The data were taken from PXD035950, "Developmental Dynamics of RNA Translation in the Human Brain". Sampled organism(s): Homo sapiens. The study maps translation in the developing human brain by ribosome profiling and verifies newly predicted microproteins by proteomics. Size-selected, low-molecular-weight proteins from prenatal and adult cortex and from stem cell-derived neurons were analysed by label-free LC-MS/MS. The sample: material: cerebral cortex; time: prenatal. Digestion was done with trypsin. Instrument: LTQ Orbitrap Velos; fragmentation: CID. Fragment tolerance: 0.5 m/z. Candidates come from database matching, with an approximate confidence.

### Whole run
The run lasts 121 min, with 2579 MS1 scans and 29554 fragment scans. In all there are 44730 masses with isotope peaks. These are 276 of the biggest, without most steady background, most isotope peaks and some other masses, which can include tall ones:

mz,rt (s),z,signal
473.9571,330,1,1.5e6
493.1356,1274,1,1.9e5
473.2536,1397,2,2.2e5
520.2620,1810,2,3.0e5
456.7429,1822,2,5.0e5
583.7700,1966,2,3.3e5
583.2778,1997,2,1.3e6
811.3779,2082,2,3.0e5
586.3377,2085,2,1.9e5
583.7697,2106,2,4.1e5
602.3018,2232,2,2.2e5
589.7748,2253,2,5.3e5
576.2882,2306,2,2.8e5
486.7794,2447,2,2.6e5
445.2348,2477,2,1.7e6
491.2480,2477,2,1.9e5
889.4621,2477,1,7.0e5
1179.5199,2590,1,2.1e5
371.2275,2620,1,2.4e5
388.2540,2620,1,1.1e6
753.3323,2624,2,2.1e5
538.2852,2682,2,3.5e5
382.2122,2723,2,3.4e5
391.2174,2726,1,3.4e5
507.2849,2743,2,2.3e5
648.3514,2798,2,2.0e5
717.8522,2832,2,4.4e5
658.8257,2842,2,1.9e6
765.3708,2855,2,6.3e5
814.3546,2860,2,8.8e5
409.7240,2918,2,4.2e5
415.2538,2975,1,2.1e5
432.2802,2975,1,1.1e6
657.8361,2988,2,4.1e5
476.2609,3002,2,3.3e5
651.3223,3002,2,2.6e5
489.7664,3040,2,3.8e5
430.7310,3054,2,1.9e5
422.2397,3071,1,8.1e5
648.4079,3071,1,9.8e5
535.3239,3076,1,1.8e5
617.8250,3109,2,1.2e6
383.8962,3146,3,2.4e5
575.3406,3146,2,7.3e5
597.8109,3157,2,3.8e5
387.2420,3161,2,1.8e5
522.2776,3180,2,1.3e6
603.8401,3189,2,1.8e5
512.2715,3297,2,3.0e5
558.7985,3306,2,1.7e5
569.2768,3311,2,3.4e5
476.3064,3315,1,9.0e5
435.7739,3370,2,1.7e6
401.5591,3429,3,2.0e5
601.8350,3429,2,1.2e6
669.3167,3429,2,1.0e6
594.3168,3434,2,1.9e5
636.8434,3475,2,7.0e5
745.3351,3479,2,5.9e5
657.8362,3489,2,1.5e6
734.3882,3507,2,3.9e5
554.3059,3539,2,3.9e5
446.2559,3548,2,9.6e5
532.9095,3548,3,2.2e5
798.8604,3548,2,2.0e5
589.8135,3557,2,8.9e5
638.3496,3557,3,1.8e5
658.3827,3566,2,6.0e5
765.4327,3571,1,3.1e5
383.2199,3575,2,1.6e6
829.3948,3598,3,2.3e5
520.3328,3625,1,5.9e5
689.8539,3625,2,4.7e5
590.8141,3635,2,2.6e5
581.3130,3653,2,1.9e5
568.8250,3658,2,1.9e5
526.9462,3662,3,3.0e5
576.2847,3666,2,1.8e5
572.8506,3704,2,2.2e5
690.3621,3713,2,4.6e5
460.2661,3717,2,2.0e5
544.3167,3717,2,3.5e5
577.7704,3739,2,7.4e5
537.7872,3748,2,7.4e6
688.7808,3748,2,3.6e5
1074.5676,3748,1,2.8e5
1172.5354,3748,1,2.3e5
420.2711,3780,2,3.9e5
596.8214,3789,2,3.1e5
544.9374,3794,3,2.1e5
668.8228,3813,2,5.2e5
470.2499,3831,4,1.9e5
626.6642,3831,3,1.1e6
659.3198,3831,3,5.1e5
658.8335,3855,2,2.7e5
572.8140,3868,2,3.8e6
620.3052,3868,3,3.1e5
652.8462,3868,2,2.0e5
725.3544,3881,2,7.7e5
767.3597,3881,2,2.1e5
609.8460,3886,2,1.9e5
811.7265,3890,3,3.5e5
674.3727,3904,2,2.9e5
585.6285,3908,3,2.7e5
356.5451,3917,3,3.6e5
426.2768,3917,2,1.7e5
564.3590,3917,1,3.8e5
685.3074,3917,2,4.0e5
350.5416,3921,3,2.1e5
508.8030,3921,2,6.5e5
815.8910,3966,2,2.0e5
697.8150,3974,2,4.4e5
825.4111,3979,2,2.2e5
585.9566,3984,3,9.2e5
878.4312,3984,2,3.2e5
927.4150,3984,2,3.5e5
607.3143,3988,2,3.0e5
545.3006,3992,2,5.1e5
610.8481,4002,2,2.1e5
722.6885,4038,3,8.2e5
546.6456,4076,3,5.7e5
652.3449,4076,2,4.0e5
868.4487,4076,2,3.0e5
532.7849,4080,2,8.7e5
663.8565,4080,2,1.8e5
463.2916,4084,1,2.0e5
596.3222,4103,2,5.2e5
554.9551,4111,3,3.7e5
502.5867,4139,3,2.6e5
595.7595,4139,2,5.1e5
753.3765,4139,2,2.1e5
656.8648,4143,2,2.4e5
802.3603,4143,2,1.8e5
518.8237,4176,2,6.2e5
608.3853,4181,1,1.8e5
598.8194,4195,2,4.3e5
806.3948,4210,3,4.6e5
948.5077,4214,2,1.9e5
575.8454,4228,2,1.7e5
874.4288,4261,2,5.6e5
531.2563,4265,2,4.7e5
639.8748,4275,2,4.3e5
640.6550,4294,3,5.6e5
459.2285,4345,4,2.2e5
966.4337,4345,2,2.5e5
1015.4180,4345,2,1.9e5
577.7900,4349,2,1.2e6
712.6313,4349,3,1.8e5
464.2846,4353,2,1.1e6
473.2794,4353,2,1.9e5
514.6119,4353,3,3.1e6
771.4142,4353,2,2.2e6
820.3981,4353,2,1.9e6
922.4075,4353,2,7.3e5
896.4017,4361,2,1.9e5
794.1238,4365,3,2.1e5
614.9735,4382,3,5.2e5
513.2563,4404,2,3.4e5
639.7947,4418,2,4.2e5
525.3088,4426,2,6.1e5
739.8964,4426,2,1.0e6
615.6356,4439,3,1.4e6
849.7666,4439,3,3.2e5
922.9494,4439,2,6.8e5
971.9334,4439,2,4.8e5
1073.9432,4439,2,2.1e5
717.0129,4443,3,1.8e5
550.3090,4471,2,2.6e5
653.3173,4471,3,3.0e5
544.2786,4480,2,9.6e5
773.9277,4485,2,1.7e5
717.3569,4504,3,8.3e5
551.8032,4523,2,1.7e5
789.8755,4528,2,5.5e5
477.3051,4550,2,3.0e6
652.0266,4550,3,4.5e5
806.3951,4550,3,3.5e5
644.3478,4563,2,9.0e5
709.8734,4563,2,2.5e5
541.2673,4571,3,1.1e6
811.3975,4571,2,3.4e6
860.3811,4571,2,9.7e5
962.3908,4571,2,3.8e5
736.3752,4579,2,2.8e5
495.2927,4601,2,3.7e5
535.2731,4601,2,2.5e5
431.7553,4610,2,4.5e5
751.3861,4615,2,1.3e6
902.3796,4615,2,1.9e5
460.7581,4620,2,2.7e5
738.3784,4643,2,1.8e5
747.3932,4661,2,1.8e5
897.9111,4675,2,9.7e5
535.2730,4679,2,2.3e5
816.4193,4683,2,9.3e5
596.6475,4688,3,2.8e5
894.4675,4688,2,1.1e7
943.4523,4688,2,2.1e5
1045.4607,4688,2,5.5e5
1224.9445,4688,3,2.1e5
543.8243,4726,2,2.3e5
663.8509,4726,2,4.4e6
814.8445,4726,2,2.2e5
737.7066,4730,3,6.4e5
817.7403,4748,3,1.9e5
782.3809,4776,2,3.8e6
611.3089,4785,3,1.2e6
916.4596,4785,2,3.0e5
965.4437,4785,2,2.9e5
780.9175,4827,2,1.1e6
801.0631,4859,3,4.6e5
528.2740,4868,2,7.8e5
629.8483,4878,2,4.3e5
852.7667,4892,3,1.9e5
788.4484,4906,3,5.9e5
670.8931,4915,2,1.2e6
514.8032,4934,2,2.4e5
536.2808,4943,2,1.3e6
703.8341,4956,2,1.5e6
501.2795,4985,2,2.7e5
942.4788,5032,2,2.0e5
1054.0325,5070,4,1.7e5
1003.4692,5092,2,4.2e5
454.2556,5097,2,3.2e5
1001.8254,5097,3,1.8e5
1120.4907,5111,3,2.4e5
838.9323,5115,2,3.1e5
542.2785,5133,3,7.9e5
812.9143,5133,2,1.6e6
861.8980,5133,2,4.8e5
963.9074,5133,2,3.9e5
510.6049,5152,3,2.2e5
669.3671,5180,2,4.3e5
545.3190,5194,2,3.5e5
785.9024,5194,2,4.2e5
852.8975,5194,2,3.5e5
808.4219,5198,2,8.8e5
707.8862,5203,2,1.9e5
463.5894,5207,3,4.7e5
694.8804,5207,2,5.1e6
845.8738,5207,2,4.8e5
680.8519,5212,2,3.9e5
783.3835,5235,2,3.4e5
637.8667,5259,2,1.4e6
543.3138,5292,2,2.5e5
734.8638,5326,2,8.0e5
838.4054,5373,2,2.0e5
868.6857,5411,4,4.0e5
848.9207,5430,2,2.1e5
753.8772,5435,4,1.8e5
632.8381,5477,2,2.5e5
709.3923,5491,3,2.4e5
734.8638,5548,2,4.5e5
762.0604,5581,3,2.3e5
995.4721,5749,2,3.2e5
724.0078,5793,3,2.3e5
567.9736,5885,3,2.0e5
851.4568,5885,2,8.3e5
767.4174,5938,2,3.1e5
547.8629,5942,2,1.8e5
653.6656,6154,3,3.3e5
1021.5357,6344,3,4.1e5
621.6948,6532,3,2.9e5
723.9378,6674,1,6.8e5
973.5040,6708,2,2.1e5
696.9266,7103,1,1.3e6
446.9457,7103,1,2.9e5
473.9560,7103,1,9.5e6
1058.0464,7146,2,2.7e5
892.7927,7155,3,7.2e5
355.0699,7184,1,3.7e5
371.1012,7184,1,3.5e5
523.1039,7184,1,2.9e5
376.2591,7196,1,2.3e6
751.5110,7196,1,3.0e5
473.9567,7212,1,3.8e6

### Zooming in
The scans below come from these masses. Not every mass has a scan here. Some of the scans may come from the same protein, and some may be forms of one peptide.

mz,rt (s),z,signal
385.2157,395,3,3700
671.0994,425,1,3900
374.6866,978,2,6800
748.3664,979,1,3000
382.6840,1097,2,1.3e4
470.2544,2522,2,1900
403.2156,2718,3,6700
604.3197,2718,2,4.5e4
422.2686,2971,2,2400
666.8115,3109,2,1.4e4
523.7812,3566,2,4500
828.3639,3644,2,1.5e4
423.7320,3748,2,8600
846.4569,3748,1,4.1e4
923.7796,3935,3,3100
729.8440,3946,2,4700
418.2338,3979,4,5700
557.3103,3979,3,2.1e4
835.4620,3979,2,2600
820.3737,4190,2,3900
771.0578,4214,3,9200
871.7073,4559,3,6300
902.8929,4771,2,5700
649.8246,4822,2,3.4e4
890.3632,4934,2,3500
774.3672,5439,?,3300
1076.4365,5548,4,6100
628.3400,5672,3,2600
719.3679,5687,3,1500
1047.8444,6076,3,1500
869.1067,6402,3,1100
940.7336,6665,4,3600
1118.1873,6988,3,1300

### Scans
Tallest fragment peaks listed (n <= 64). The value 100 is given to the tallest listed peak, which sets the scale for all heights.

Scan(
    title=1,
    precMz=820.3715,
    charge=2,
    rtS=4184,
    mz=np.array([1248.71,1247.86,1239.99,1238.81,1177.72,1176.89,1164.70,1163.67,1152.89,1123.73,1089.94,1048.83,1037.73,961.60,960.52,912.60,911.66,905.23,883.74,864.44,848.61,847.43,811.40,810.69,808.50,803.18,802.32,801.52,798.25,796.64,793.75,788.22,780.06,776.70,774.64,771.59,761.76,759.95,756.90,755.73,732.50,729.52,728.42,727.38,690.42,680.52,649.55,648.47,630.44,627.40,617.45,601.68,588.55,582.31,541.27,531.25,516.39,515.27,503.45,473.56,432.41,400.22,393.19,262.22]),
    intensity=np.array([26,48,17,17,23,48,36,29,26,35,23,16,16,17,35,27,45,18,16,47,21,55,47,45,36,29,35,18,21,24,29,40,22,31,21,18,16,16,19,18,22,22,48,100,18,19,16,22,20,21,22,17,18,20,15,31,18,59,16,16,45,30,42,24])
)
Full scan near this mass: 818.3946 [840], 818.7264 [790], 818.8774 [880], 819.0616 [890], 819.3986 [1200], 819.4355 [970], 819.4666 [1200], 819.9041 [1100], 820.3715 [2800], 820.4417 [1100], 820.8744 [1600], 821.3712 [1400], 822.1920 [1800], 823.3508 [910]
Likeliest peptide: NFMASELDDNAGLSR - firm, 99%
Protein: Adhesion G protein-coupled receptor B3 (ADGRB3, O60242)
Matched peaks: 262.22 -> b2 or y2; 393.19 -> b3; 432.41 -> y4; 503.45 -> y5; 617.45 -> y6; 680.52 -> b6; 732.50 -> y7; 811.40 -> p-H2O^2; 847.43 -> y8; 848.61 -> y8 13C; 960.52 -> y9; 961.60 -> y9 13C; 1176.89 -> y11; 1177.72 -> y11 13C; 1247.86 -> y12; 1248.71 -> y12 13C

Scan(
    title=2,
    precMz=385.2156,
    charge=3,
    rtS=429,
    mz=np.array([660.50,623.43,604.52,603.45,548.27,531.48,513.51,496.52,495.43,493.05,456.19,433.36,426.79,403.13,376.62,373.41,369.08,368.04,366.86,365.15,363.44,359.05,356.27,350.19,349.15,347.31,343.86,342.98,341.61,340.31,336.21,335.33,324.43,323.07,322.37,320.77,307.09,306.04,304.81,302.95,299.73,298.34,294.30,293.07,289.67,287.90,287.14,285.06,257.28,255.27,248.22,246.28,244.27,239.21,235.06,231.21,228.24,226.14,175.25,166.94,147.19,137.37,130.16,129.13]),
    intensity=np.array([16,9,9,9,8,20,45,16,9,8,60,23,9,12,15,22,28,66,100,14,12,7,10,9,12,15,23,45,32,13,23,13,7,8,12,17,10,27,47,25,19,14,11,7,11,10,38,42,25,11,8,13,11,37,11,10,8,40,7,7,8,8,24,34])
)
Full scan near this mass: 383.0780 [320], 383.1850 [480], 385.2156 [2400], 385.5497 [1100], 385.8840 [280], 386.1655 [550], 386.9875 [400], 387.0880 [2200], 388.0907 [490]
Likeliest peptide: QQQPEAALLR - tentative, 55%; or DKHIEEVRK - speculative, 20%; or other - speculative, 25%
More than one sequence is compatible with the scan.
Protein: LON peptidase N-terminal domain and RING finger protein 2 (LONRF2, Q1L5Z9), if the peptide is right
Matched peaks for the leading candidate: 175.25 -> y1; 239.21 -> b2-H2O; 341.61 -> b6^2; 513.51 -> y9^2

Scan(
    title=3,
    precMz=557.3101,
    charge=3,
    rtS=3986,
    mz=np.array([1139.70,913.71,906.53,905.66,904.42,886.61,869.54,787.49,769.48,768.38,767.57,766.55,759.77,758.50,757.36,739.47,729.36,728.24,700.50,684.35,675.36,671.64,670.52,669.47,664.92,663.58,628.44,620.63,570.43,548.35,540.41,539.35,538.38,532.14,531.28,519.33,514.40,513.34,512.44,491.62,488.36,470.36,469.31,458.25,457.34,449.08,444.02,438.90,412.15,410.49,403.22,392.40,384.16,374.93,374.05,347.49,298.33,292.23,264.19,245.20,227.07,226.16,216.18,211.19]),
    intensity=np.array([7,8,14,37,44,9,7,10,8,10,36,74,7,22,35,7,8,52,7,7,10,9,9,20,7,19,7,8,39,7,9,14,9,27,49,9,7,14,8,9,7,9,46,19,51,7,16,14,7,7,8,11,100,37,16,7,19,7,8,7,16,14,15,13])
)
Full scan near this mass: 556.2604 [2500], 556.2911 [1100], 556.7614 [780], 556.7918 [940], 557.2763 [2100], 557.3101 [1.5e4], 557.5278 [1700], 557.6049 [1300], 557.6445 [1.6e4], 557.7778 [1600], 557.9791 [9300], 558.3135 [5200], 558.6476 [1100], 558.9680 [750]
Likeliest peptide: SKESVPEFPLSPPKK - firm, 99%
Protein: Stathmin (STMN1, P16949)
Matched peaks: 216.18 -> b2; 384.16 -> y7^2; 457.34 -> y8^2; 469.31 -> y4; 470.36 -> y4 13C; 531.28 -> b5; 538.38 -> y5-H2O; 539.35 -> y5-NH3; 570.43 -> y10^2; 628.44 -> b6; 663.58 -> y12^2; 669.47 -> y6; 670.52 -> y6 13C; 728.24 -> y13^2; 757.36 -> b7; 758.50 -> b7 13C; 766.55 -> y7; 767.57 -> y7 13C; 904.42 -> b8; 1139.70 -> y10

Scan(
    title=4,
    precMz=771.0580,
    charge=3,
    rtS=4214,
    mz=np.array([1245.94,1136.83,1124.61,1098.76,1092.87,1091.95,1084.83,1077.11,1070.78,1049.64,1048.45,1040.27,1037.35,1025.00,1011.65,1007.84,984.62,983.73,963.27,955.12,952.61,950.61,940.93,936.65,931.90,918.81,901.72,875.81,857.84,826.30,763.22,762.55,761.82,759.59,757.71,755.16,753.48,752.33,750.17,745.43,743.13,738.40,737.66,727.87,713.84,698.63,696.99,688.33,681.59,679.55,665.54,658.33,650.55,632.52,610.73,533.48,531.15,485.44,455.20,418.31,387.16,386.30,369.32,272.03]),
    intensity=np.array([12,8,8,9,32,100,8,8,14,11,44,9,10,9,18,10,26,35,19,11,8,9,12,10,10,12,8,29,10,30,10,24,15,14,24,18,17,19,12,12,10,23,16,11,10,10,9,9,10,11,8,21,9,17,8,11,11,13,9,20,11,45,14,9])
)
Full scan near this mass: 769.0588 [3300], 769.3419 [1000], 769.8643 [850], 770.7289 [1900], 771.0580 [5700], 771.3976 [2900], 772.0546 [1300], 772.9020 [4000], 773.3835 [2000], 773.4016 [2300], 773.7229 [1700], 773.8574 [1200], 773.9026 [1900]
Likeliest peptide: KSESEVEEAAAIIAQRPDN[+0.9840]PR - speculative, 20%; or KSESEVEEAAAIIAQ[+0.9840]RPDNPR - speculative, 15%; or other - fair, 65%
Positional isomers that this scan does not fully resolve.
Protein: Drebrin (DBN1, Q16643), if the peptide is right
Matched peaks for the leading candidate: 272.03 -> y2; 531.15 -> b10^2; 679.55 -> b13^2; 738.40 -> y6-NH3; 761.82 -> y14^2; 826.30 -> y15^2; 875.81 -> y16^2; 940.93 -> y17^2; 963.27 -> b18^2; 983.73 -> y18^2; 1011.65 -> b19-H2O^2; 1048.45 -> y19^2; 1091.95 -> y20^2

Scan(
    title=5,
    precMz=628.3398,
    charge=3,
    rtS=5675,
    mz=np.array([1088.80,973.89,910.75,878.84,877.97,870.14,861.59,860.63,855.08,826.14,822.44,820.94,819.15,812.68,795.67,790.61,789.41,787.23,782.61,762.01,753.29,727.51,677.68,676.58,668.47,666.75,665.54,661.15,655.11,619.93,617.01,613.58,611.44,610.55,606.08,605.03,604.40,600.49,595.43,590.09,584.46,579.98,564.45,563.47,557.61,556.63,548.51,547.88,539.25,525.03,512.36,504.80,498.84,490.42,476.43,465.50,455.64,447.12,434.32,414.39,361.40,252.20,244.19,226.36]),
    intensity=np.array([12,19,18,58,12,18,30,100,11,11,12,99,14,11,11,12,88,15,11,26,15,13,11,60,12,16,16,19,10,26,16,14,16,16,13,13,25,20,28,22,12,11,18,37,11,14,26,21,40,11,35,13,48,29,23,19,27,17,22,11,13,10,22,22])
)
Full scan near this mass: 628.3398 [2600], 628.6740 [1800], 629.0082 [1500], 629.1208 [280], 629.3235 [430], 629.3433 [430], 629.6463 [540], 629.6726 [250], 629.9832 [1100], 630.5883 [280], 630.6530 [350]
Likeliest peptide: KNGGLGHMN[+0.9840]IALLSDLTK - tentative, 60%; or KN[+0.9840]GGLGHMNIALLSDLTK - speculative, 35%
Positional isomers that this scan does not fully resolve.
Protein: Thioredoxin-dependent peroxide reductase, mitochondrial (PRDX3, P30048)
Matched peaks for the leading candidate: 361.40 -> y3; 476.43 -> y4; 512.36 -> b10^2; 547.88 -> b11^2 or y16^3; 563.47 -> y5; 564.45 -> y5 13C; 604.40 -> b12^2; 610.55 -> y11^2; 661.15 -> b13^2; 676.58 -> y6; 677.68 -> y6 13C; 762.01 -> b15^2; 789.41 -> y7; 790.61 -> y7 13C; 795.67 -> b8; 820.94 -> y16^2; 860.63 -> y8; 861.59 -> y8 13C; 1088.80 -> y10

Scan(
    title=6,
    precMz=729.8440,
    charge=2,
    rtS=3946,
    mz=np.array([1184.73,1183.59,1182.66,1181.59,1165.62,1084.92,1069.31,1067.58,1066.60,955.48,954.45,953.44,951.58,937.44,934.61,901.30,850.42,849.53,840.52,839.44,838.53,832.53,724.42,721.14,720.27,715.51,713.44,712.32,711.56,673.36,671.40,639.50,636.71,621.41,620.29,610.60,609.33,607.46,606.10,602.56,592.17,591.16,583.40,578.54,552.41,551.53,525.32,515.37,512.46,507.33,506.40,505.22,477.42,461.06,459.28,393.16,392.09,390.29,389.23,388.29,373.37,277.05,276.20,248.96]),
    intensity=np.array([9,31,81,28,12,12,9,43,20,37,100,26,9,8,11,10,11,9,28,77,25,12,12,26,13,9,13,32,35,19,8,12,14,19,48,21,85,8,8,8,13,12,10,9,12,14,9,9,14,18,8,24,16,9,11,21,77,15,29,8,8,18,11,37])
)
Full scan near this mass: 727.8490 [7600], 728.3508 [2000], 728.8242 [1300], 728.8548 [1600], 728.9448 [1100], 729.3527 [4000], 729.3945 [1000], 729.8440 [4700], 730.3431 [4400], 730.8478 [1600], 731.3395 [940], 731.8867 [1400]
Likeliest peptide: LYDLDN[+0.9840]DGYITR - firm, 98%
Protein: Neuronal calcium sensor 1 (NCS1, P62166)
Matched peaks: 248.96 -> a2; 276.20 -> y2; 277.05 -> b2; 389.23 -> y3; 392.09 -> b3; 393.16 -> b3 13C; 505.22 -> b4; 506.40 -> b4 13C; 609.33 -> y5; 620.29 -> b5; 621.41 -> b5 13C; 673.36 -> y11^2; 721.14 -> p-H2O^2; 724.42 -> y6; 839.44 -> y7; 840.52 -> y7 13C; 850.42 -> b7; 937.44 -> y8-NH3; 954.45 -> y8; 955.48 -> y8 13C; 1067.58 -> y9; 1165.62 -> b10-H2O or y10-NH3; 1182.66 -> y10

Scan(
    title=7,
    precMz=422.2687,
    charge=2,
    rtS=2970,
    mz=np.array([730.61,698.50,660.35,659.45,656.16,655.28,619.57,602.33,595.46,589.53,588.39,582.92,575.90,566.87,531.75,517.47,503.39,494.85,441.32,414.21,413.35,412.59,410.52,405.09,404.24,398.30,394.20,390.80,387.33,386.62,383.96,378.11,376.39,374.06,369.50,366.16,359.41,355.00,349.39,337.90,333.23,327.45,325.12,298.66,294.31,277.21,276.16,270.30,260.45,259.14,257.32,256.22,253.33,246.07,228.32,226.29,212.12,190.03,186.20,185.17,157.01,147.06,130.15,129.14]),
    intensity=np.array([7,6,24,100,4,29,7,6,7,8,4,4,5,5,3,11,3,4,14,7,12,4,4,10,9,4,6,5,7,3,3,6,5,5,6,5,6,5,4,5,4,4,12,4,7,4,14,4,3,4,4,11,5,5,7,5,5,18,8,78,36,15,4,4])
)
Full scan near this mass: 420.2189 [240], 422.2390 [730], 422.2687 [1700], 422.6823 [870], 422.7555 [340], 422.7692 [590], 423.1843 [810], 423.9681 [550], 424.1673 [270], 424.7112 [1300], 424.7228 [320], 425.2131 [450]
Likeliest peptide: LAAALSGIK - firm, 98%
Protein: Endogenous retrovirus group K member 13-1 Env polyprotein (ERVK13-1, Q9NX77)
Matched peaks: 129.14 -> y1-H2O; 130.15 -> y1-NH3; 147.06 -> y1; 157.01 -> a2; 185.17 -> b2; 256.22 -> b3; 404.24 -> y4; 413.35 -> p-H2O^2; 517.47 -> y5; 588.39 -> y6; 659.45 -> y7; 660.35 -> y7 13C; 730.61 -> y8

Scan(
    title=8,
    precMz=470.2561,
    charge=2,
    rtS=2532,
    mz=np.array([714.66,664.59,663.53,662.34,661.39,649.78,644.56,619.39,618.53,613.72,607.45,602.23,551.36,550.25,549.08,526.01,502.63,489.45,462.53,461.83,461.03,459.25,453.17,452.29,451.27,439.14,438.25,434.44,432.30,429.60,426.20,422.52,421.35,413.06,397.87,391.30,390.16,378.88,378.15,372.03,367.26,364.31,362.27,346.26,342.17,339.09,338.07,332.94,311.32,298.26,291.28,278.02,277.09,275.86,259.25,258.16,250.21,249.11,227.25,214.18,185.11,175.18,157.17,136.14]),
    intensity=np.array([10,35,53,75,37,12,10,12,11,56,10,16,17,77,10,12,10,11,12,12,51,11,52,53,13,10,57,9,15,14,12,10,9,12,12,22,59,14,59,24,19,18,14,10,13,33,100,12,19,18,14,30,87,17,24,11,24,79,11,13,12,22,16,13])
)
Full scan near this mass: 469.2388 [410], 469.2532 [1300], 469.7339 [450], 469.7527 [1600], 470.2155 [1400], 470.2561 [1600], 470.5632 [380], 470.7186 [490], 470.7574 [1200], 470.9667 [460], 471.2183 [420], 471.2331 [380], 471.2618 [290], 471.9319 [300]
Likeliest peptide: LAHEVGWK - tentative, 45%; or other - tentative, 55%
Protein: Large ribosomal subunit protein uL13 (RPL13A, P40429), if the peptide is right
Matched peaks: 157.17 -> a2; 185.11 -> b2; 378.15 -> y6^2; 390.16 -> y3; 391.30 -> y3 13C; 451.27 -> b4; 461.03 -> p-H2O^2; 489.45 -> y4; 550.25 -> b5; 551.36 -> b5 13C; 607.45 -> b6

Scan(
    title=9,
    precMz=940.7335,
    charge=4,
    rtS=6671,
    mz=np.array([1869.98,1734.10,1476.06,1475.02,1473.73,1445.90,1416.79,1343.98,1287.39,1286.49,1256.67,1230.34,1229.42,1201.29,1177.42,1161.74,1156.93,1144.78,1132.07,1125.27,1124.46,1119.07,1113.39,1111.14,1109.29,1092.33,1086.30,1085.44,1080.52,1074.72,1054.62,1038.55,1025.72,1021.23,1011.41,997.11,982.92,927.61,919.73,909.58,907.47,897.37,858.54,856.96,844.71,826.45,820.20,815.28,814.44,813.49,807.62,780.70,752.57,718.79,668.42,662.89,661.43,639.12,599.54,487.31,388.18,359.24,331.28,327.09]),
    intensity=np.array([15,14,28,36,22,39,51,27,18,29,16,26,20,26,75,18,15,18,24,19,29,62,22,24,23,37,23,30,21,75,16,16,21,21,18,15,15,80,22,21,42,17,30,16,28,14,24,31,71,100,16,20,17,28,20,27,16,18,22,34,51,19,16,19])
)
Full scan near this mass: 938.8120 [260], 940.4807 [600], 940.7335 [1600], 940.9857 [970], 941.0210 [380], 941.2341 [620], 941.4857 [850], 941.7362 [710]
Likeliest peptide: RLNSKPQDLTDAYGPPSNFLEIDIFNPQTVGVGR with an M+1 precursor - fair, 80%; or other - speculative, 20%
Protein: Sorting nexin-12 (SNX12, Q9UMY4), if the peptide is right
Matched peaks: 331.28 -> y3; 388.18 -> y4; 487.31 -> y5; 599.54 -> b5; 668.42 -> a6; 780.70 -> b14^2; 813.49 -> y8; 909.58 -> y9-H2O; 927.61 -> y9; 982.92 -> b26^3; 1074.72 -> y10; 1229.42 -> b22^2; 1286.49 -> b23^2; 1416.79 -> b25^2; 1473.73 -> b26^2

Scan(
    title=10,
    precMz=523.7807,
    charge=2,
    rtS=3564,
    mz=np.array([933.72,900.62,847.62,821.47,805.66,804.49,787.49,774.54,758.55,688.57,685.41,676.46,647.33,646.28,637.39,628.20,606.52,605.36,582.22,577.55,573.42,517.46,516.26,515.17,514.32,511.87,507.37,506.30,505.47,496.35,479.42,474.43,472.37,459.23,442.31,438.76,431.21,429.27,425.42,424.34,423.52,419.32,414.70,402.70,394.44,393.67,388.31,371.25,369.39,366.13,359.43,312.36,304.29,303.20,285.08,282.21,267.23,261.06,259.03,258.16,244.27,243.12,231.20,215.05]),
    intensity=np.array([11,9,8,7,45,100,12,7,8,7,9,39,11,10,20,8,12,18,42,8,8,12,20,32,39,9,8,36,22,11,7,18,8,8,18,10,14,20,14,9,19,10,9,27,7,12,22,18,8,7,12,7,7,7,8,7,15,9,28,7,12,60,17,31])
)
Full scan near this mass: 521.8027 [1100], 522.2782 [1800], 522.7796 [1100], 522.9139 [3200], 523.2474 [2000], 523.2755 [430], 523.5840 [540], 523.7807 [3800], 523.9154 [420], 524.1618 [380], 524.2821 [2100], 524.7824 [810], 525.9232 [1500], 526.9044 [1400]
Likeliest peptide: IEQAMDLVK - firm, 99%
Protein: Isoform 2 of TSC22 domain family protein 1 (TSC22D1, Q15714-2) (or a close relative)
Matched peaks: 215.05 -> a2; 243.12 -> b2; 303.20 -> y5^2; 359.43 -> y3; 371.25 -> b3; 442.31 -> b4; 474.43 -> y4; 514.32 -> p-H2O^2; 573.42 -> b5; 605.36 -> y5; 676.46 -> y6; 787.49 -> y7-NH3; 804.49 -> y7; 805.66 -> y7 13C; 900.62 -> b8

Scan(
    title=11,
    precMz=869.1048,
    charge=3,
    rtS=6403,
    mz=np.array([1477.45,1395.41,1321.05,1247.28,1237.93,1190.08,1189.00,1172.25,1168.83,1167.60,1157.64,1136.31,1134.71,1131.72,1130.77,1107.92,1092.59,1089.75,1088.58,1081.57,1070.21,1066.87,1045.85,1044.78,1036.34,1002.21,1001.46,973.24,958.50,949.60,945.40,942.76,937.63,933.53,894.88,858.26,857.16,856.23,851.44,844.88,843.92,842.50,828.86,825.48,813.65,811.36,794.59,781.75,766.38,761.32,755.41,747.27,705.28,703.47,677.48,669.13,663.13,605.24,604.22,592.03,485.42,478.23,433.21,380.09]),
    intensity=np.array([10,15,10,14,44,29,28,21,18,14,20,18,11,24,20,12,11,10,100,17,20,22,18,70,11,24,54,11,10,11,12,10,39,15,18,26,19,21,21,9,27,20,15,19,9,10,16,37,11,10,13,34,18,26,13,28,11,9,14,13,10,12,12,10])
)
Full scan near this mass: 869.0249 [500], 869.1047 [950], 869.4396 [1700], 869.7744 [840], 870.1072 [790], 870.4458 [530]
Likeliest peptide: LDNSSSGASVVAIDN[+0.9840]KIEQAMDLVK - speculative, 30%; or other - fair, 70%
Protein: Isoform 2 of TSC22 domain family protein 1 (TSC22D1, Q15714-2), if the peptide is right
Matched peaks: 604.22 -> b6; 933.53 -> y8; 937.63 -> y17^2; 973.24 -> y18^2; 1001.46 -> y19^2 or b20^2; 1044.78 -> y20^2; 1066.87 -> b21^2; 1088.58 -> y21^2 or b12; 1157.64 -> y10-NH3; 1189.00 -> y23^2

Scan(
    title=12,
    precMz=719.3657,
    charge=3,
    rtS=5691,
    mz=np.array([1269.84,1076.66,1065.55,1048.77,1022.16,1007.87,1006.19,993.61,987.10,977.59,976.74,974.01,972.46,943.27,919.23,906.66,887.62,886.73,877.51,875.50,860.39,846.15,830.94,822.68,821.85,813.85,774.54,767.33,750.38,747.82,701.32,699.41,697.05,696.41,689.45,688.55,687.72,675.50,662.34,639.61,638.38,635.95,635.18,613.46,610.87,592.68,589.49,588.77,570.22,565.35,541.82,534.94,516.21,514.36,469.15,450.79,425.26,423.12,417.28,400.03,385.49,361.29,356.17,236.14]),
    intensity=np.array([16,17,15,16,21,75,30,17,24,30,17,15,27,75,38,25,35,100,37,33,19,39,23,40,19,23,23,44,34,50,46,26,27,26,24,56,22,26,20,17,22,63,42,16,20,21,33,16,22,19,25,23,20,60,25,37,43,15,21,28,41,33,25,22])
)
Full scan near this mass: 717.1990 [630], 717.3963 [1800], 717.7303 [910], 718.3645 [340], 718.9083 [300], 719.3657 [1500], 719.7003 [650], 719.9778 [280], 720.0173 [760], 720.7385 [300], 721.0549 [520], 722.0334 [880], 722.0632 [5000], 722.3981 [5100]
Likeliest peptide: AAELEMELN[+0.9840]EHSLVIDTLK - good, 85%; or other - speculative, 15%
Protein: Prefoldin subunit 2 (PFDN2, Q9UHV9)
Matched peaks: 361.29 -> y3; 514.36 -> b5; 589.49 -> y5; 635.18 -> b11^2; 688.55 -> y6; 689.45 -> y6 13C; 774.54 -> b7; 886.73 -> y15^2; 943.27 -> y16^2; 1007.87 -> y17^2; 1269.84 -> y11

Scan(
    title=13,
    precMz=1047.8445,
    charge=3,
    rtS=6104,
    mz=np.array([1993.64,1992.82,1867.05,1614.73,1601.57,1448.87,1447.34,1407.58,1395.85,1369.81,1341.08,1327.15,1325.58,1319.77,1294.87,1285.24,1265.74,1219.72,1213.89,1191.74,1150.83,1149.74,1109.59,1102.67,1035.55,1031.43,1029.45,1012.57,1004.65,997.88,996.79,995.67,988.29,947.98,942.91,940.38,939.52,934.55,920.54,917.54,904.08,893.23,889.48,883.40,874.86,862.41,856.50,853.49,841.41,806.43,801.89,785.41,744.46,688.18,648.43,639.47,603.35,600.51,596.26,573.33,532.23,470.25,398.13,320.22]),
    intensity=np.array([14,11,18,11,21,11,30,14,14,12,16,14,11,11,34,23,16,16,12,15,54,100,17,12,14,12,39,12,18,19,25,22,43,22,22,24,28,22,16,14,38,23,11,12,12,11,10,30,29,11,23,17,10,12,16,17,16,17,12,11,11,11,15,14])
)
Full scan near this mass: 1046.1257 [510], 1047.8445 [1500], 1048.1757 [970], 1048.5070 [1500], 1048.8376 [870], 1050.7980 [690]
Likeliest peptide: KTM[+15.9949]LEDLGMDDEGDDDPVPLPNVNAAILK - speculative, 20%; or KTMLEDLGM[+15.9949]DDEGDDDPVPLPNVNAAILK - speculative, 20%; or other - tentative, 60%
Positional isomers that this scan does not fully resolve.
Protein: S-phase kinase-associated protein 1 (SKP1, P63208), if the peptide is right
Matched peaks for the leading candidate: 470.25 -> y9^2; 841.41 -> b15^2; 874.86 -> y17^2; 939.52 -> y9; 996.79 -> y19^2 or b18^2; 1035.55 -> b9; 1149.74 -> y11; 1150.83 -> y11 13C; 1992.82 -> b18; 1993.64 -> b18 13C

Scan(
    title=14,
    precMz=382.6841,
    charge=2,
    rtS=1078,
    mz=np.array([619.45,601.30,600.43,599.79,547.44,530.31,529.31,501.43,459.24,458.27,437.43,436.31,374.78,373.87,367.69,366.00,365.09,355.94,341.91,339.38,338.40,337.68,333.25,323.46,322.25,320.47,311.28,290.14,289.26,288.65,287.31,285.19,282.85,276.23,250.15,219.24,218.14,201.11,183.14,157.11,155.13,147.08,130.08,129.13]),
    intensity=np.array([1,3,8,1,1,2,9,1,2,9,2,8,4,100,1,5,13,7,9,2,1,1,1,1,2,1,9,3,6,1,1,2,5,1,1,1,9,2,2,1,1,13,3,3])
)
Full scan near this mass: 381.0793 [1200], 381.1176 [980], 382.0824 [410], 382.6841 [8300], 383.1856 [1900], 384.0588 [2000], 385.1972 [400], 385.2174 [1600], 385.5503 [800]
Likeliest peptide: EAQM[+15.9949]AAK - firm, 99%
Protein: Stathmin (STMN1, P16949)
Matched peaks: 129.13 -> y1-H2O; 130.08 -> y1-NH3; 147.08 -> y1; 183.14 -> b2-H2O; 218.14 -> y2; 282.85 -> y5^2; 289.26 -> y3; 311.28 -> b3-H2O; 373.87 -> p-H2O^2; 436.31 -> y4; 437.43 -> y4 13C; 458.27 -> b4-H2O; 529.31 -> b5-H2O; 600.43 -> b6-H2O

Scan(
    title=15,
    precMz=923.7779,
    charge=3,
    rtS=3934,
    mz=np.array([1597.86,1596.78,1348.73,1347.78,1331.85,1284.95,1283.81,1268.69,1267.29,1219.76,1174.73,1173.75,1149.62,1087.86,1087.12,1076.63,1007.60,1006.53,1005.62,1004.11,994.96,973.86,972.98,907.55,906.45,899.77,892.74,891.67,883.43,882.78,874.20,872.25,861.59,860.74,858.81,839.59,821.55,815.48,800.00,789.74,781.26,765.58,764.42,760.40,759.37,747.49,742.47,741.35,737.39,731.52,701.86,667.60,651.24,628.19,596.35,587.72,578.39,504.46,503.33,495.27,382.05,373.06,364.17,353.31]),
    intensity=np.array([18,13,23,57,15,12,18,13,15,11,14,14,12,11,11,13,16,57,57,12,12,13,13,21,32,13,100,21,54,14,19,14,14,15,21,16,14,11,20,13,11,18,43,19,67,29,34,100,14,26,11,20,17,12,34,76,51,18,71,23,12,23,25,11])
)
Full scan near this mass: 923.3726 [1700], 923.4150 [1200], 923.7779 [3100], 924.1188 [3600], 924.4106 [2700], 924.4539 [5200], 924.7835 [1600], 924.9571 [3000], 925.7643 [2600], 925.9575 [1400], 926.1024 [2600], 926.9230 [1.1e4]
Likeliest peptide: SFSM[+15.9949]QDLTTIRGDGAPAPSGPPPPGSGR - good, 90%
Protein: Receptor expression-enhancing protein 1 (REEP1, Q9H902)
Matched peaks: 503.33 -> y11^2; 587.72 -> y13^2; 651.24 -> y15^2; 667.60 -> y7; 737.39 -> y17^2; 747.49 -> y8-NH3; 764.42 -> y8; 765.58 -> y8 13C; 815.48 -> y18^2; 821.55 -> y9; 872.25 -> y19^2; 874.20 -> b17-H2O^2; 972.98 -> y21^2; 1005.62 -> y11; 1076.63 -> y12; 1087.12 -> y23^2; 1173.75 -> y13; 1596.78 -> b15

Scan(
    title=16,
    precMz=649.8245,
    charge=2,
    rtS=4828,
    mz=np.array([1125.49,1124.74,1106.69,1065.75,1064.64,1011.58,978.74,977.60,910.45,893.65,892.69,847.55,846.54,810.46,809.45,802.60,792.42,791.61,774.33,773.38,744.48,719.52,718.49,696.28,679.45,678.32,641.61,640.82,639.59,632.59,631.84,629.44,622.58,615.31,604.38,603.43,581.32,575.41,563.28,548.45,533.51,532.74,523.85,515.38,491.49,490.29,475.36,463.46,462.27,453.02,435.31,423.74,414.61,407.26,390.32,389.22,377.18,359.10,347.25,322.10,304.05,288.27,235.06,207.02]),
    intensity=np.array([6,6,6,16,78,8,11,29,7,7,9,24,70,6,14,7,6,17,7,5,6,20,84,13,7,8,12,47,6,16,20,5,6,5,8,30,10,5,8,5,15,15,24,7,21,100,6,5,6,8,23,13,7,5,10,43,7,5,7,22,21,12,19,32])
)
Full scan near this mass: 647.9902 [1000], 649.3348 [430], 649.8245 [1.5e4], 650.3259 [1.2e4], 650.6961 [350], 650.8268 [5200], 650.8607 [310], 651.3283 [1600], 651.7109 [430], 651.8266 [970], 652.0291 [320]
Likeliest peptide: SFSMQDLTTIR - firm, 99%
Protein: Receptor expression-enhancing protein 1 (REEP1, Q9H902)
Matched peaks: 207.02 -> a2; 235.06 -> b2; 288.27 -> y2; 304.05 -> b3-H2O; 322.10 -> b3; 389.22 -> y3; 390.32 -> y3 13C; 423.74 -> y7^2; 435.31 -> b4-H2O; 490.29 -> y4; 523.85 -> y9-H2O^2; 532.74 -> y9^2; 563.28 -> b5-H2O; 581.32 -> b5; 603.43 -> y5; 604.38 -> y5 13C; 640.82 -> p-H2O^2; 678.32 -> b6-H2O; 696.28 -> b6; 718.49 -> y6; 719.52 -> y6 13C; 809.45 -> b7; 810.46 -> b7 13C; 846.54 -> y7; 847.55 -> y7 13C; 910.45 -> b8; 977.60 -> y8; 978.74 -> y8 13C; 1011.58 -> b9; 1064.64 -> y9; 1065.75 -> y9 13C; 1106.69 -> b10-H2O

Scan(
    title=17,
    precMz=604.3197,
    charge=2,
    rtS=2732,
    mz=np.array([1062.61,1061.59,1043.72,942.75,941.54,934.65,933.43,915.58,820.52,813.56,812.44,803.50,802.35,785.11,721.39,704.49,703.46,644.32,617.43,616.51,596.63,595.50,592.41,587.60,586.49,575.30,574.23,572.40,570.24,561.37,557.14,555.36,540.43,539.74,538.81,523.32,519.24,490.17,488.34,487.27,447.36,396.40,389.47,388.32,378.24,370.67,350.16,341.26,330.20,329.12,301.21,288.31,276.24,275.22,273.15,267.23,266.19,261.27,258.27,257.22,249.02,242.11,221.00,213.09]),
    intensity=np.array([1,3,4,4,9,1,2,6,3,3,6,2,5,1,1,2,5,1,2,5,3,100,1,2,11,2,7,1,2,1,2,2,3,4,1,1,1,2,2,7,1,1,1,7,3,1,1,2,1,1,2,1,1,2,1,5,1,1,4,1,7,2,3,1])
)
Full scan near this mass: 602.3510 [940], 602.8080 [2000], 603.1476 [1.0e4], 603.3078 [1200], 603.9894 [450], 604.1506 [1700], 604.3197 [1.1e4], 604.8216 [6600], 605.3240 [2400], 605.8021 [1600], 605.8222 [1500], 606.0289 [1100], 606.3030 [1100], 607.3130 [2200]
Likeliest peptide: VSSNGIFDLQK - good, 90%
Protein: Multiple C2 and transmembrane domain-containing protein 2 (MCTP2, Q6DN12)
Matched peaks: 258.27 -> y2-NH3; 540.43 -> b6-H2O; 595.50 -> p-H2O^2; 802.35 -> b8-H2O; 915.58 -> b9-H2O; 933.43 -> b9; 1043.72 -> b10-H2O; 1061.59 -> b10; 1062.61 -> b10 13C

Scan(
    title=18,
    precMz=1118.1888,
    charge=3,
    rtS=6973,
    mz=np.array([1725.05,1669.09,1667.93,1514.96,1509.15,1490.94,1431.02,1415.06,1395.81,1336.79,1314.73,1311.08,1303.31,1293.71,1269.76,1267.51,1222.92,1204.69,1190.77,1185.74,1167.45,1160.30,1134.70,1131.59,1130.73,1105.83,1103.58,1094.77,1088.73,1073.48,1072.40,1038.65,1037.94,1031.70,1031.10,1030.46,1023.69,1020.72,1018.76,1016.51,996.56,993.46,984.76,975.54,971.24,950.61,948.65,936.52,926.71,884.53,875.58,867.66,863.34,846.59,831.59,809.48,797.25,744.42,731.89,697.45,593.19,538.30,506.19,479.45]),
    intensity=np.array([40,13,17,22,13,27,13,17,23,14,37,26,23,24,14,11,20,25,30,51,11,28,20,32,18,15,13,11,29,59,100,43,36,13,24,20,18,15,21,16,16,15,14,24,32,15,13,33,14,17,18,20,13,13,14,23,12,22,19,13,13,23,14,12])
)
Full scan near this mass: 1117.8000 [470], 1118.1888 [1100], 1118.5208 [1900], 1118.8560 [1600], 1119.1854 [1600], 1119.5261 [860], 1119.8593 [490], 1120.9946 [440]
Likeliest peptide: NEM[+15.9949]LDIVDAIYQM[+15.9949]VGNTVELPEEENTPEK - good, 90%
Protein: Neuronal calcium sensor 1 (NCS1, P62166)
Matched peaks: 831.59 -> b7; 846.59 -> y7; 863.34 -> b15^2; 975.54 -> y8; 1030.46 -> y18^2; 1072.40 -> y9; 1073.48 -> y9 13C; 1130.73 -> b10; 1185.74 -> y10; 1293.71 -> b11; 1314.73 -> y11; 1395.81 -> y12-H2O; 1490.94 -> b26^2; 1514.96 -> y13; 1667.93 -> b14; 1669.09 -> b14 13C; 1725.05 -> b15

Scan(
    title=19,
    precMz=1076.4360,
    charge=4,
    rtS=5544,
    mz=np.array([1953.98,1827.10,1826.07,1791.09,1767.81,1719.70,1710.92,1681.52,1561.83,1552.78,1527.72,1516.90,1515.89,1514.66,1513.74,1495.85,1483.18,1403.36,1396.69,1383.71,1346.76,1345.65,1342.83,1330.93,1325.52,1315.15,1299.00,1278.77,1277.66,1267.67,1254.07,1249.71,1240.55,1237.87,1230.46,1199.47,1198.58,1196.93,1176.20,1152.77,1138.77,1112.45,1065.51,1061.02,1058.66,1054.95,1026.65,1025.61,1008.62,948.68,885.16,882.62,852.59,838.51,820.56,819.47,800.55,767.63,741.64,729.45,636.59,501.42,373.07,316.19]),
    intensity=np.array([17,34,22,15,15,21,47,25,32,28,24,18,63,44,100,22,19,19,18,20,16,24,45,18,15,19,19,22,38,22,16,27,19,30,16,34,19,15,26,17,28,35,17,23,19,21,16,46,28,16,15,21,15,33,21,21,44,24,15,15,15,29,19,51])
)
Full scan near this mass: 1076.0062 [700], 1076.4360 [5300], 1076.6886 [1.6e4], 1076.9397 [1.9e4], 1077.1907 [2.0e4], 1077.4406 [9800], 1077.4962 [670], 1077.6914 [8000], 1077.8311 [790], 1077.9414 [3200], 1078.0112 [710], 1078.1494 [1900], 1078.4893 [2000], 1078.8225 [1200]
Likeliest peptide: NEEGAPQEGILEDMPVDPDNEAYEM[+15.9949]PSEEGYQDYEPEA - speculative, 30%; or NEEGAPQEGILEDM[+15.9949]PVDPDNEAYEMPSEEGYQDYEPEA - speculative, 25%; or other - tentative, 45%
Positional isomers that this scan does not fully resolve.
Protein: Alpha-synuclein (SNCA, P37840), if the peptide is right
Matched peaks for the leading candidate: 316.19 -> y3; 373.07 -> b3; 501.42 -> b5; 838.51 -> b8-NH3; 1008.62 -> b10-NH3; 1025.61 -> b10; 1026.65 -> b10 13C; 1138.77 -> b11; 1176.20 -> b22^2; 1249.71 -> b12-H2O; 1267.67 -> b12; 1495.85 -> b14-H2O or y13-H2O; 1513.74 -> y13 or b14; 1791.09 -> b32^2

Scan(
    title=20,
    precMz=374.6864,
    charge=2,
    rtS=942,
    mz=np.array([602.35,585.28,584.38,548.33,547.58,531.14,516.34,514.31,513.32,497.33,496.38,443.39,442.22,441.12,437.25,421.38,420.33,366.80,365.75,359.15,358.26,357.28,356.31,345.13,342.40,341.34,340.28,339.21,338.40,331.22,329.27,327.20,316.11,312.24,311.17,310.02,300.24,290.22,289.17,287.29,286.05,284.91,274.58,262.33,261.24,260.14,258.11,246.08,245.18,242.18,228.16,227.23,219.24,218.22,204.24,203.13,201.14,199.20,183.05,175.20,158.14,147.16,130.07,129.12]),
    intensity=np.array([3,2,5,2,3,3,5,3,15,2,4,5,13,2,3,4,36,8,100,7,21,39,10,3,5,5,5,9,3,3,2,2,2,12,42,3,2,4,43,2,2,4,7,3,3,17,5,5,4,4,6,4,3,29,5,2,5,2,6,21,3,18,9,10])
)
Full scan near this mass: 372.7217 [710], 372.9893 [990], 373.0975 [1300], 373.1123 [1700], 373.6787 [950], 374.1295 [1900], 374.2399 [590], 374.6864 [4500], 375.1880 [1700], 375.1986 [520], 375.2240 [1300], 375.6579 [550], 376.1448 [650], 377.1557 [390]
Relative to scan 14, the neutral mass is about 16.00 Da lighter. Recurring here: scan 14's y1, y2 and y3. Moved by the same mass: that scan's y4 to 420.33.
Likeliest peptide: EAQMAAK - firm, 99%
Protein: Stathmin (STMN1, P16949)
Matched peaks: 129.12 -> y1-H2O; 147.16 -> y1; 183.05 -> b2-H2O; 218.22 -> y2; 289.17 -> y3; 311.17 -> b3-H2O; 329.27 -> b3; 365.75 -> p-H2O^2; 420.33 -> y4; 421.38 -> y4 13C; 442.22 -> b4-H2O; 443.39 -> b4-H2O 13C; 513.32 -> b5-H2O; 548.33 -> y5; 584.38 -> b6-H2O

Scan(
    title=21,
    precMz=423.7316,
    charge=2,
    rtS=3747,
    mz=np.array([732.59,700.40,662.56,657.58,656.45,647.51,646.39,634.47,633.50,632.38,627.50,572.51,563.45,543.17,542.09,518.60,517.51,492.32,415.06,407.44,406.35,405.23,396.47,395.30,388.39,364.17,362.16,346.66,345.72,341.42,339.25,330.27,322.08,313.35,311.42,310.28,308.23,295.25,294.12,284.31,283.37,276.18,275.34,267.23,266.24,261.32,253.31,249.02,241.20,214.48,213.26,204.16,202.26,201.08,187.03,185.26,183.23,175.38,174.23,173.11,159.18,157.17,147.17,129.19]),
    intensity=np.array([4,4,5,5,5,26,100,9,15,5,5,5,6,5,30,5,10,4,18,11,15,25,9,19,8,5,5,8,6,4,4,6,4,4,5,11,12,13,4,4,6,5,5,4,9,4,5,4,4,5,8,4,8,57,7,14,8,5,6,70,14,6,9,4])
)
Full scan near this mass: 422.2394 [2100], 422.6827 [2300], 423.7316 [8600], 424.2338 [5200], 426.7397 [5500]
Likeliest peptide: AEEELKK - good, 90%; or SIEQLEK - speculative, 5%
More than one sequence is compatible with the scan.
Protein: Phospholipase D1 (PLD1, Q13393)
Matched peaks for the leading candidate: 129.19 -> y1-H2O; 147.17 -> y1; 173.11 -> a2; 201.08 -> b2; 275.34 -> y2; 330.27 -> b3; 388.39 -> y3; 415.06 -> p-H2O^2; 517.51 -> y4; 646.39 -> y5; 647.51 -> y5 13C; 700.40 -> b6

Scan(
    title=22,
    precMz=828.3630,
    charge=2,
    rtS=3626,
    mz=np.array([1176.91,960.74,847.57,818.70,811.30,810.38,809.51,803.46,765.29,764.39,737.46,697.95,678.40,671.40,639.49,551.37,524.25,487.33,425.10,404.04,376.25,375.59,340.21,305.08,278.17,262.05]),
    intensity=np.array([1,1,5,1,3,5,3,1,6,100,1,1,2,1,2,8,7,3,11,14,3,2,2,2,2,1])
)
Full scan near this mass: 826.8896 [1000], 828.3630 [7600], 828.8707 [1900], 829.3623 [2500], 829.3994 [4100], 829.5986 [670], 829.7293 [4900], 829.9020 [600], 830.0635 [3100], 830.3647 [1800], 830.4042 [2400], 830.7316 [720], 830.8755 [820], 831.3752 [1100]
Likeliest peptide: NFM[+15.9949]ASELDDNAGLSR - tentative, 50%; or other - tentative, 50%
Protein: Adhesion G protein-coupled receptor B3 (ADGRB3, O60242), if the peptide is right
Matched peaks: 375.59 -> y3; 809.51 -> b7; 847.57 -> y8

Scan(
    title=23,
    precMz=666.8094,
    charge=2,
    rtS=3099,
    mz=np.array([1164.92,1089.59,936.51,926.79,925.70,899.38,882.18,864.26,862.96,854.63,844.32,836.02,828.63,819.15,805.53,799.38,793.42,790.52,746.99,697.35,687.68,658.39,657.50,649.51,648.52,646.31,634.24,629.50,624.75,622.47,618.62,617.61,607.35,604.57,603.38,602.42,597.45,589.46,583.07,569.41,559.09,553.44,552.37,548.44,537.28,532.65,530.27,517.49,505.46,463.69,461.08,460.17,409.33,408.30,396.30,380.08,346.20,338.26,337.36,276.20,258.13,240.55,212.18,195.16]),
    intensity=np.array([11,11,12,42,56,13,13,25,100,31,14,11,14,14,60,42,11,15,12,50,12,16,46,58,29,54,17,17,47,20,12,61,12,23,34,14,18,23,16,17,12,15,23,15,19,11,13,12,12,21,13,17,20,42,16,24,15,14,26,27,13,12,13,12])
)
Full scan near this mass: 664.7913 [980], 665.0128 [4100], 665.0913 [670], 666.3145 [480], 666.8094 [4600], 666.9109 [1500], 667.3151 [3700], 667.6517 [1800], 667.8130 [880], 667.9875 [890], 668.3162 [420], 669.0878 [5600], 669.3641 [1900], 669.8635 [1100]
Likeliest peptide: unidentified

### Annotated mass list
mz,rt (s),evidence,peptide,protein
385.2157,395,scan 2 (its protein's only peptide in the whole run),QQQPEAALLR (uncertain),"LONRF2, if the peptide is right (rests on one peptide)"
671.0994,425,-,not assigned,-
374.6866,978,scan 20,EAQMAAK,STMN1
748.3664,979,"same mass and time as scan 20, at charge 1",EAQMAAK,STMN1
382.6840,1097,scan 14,EAQM[+15.9949]AAK,STMN1
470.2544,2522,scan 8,LAHEVGWK (only a guess),"RPL13A, if the peptide is right"
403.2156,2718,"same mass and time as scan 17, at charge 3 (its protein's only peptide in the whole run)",VSSNGIFDLQK,MCTP2 (rests on one peptide)
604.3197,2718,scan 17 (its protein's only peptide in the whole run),VSSNGIFDLQK,MCTP2 (rests on one peptide)
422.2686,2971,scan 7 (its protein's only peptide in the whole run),LAAALSGIK,ERVK13-1 (rests on one peptide)
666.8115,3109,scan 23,not assigned,-
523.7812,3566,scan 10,IEQAMDLVK,TSC22D1 (or a close relative)
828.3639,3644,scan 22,NFM[+15.9949]ASELDDNAGLSR (uncertain),"ADGRB3, if the peptide is right"
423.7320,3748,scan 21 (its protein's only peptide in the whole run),AEEELKK,PLD1 (rests on one peptide)
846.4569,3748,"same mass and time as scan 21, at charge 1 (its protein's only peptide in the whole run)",AEEELKK,PLD1 (rests on one peptide)
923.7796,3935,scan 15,SFSM[+15.9949]QDLTTIRGDGAPAPSGPPPPGSGR,REEP1
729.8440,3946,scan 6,LYDLDN[+0.9840]DGYITR,NCS1
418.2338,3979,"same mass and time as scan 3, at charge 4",SKESVPEFPLSPPKK,STMN1
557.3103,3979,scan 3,SKESVPEFPLSPPKK,STMN1
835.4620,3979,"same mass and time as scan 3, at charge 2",SKESVPEFPLSPPKK,STMN1
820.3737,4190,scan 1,NFMASELDDNAGLSR,ADGRB3
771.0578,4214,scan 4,KSESEVEEAAAIIAQRPDN[+0.9840]PR (only a guess),"DBN1, if the peptide is right"
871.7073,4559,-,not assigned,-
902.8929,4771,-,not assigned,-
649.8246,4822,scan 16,SFSMQDLTTIR,REEP1
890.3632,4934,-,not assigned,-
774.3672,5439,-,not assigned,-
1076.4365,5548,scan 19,NEEGAPQEGILEDMPVDPDNEAYEM[+15.9949]PSEEGYQDYEPEA (only a guess),"SNCA, if the peptide is right"
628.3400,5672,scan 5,KNGGLGHMN[+0.9840]IALLSDLTK (site uncertain),PRDX3
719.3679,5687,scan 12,AAELEMELN[+0.9840]EHSLVIDTLK,PFDN2
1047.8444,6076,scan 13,KTM[+15.9949]LEDLGMDDEGDDDPVPLPNVNAAILK (only a guess),"SKP1, if the peptide is right"
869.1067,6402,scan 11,LDNSSSGASVVAIDN[+0.9840]KIEQAMDLVK (only a guess),"TSC22D1, if the peptide is right"
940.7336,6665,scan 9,RLNSKPQDLTDAYGPPSNFLEIDIFNPQTVGVGR with an M+1 precursor (uncertain),"SNX12, if the peptide is right"
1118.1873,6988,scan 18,NEM[+15.9949]LDIVDAIYQM[+15.9949]VGNTVELPEEENTPEK,NCS1

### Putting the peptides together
- Scans 3, 14 and 20: 2 peptides of Stathmin (STMN1, P16949). These scans cover residues 28-42 and 113-119 of its 149 residues.
- Scans 6 and 18: 2 peptides of Neuronal calcium sensor 1 (NCS1, P62166). These scans cover residues 107-147 of its 190 residues.
- Scans 15 and 16: 2 peptides of Receptor expression-enhancing protein 1 (REEP1, Q9H902). These scans cover residues 150-177 of its 201 residues.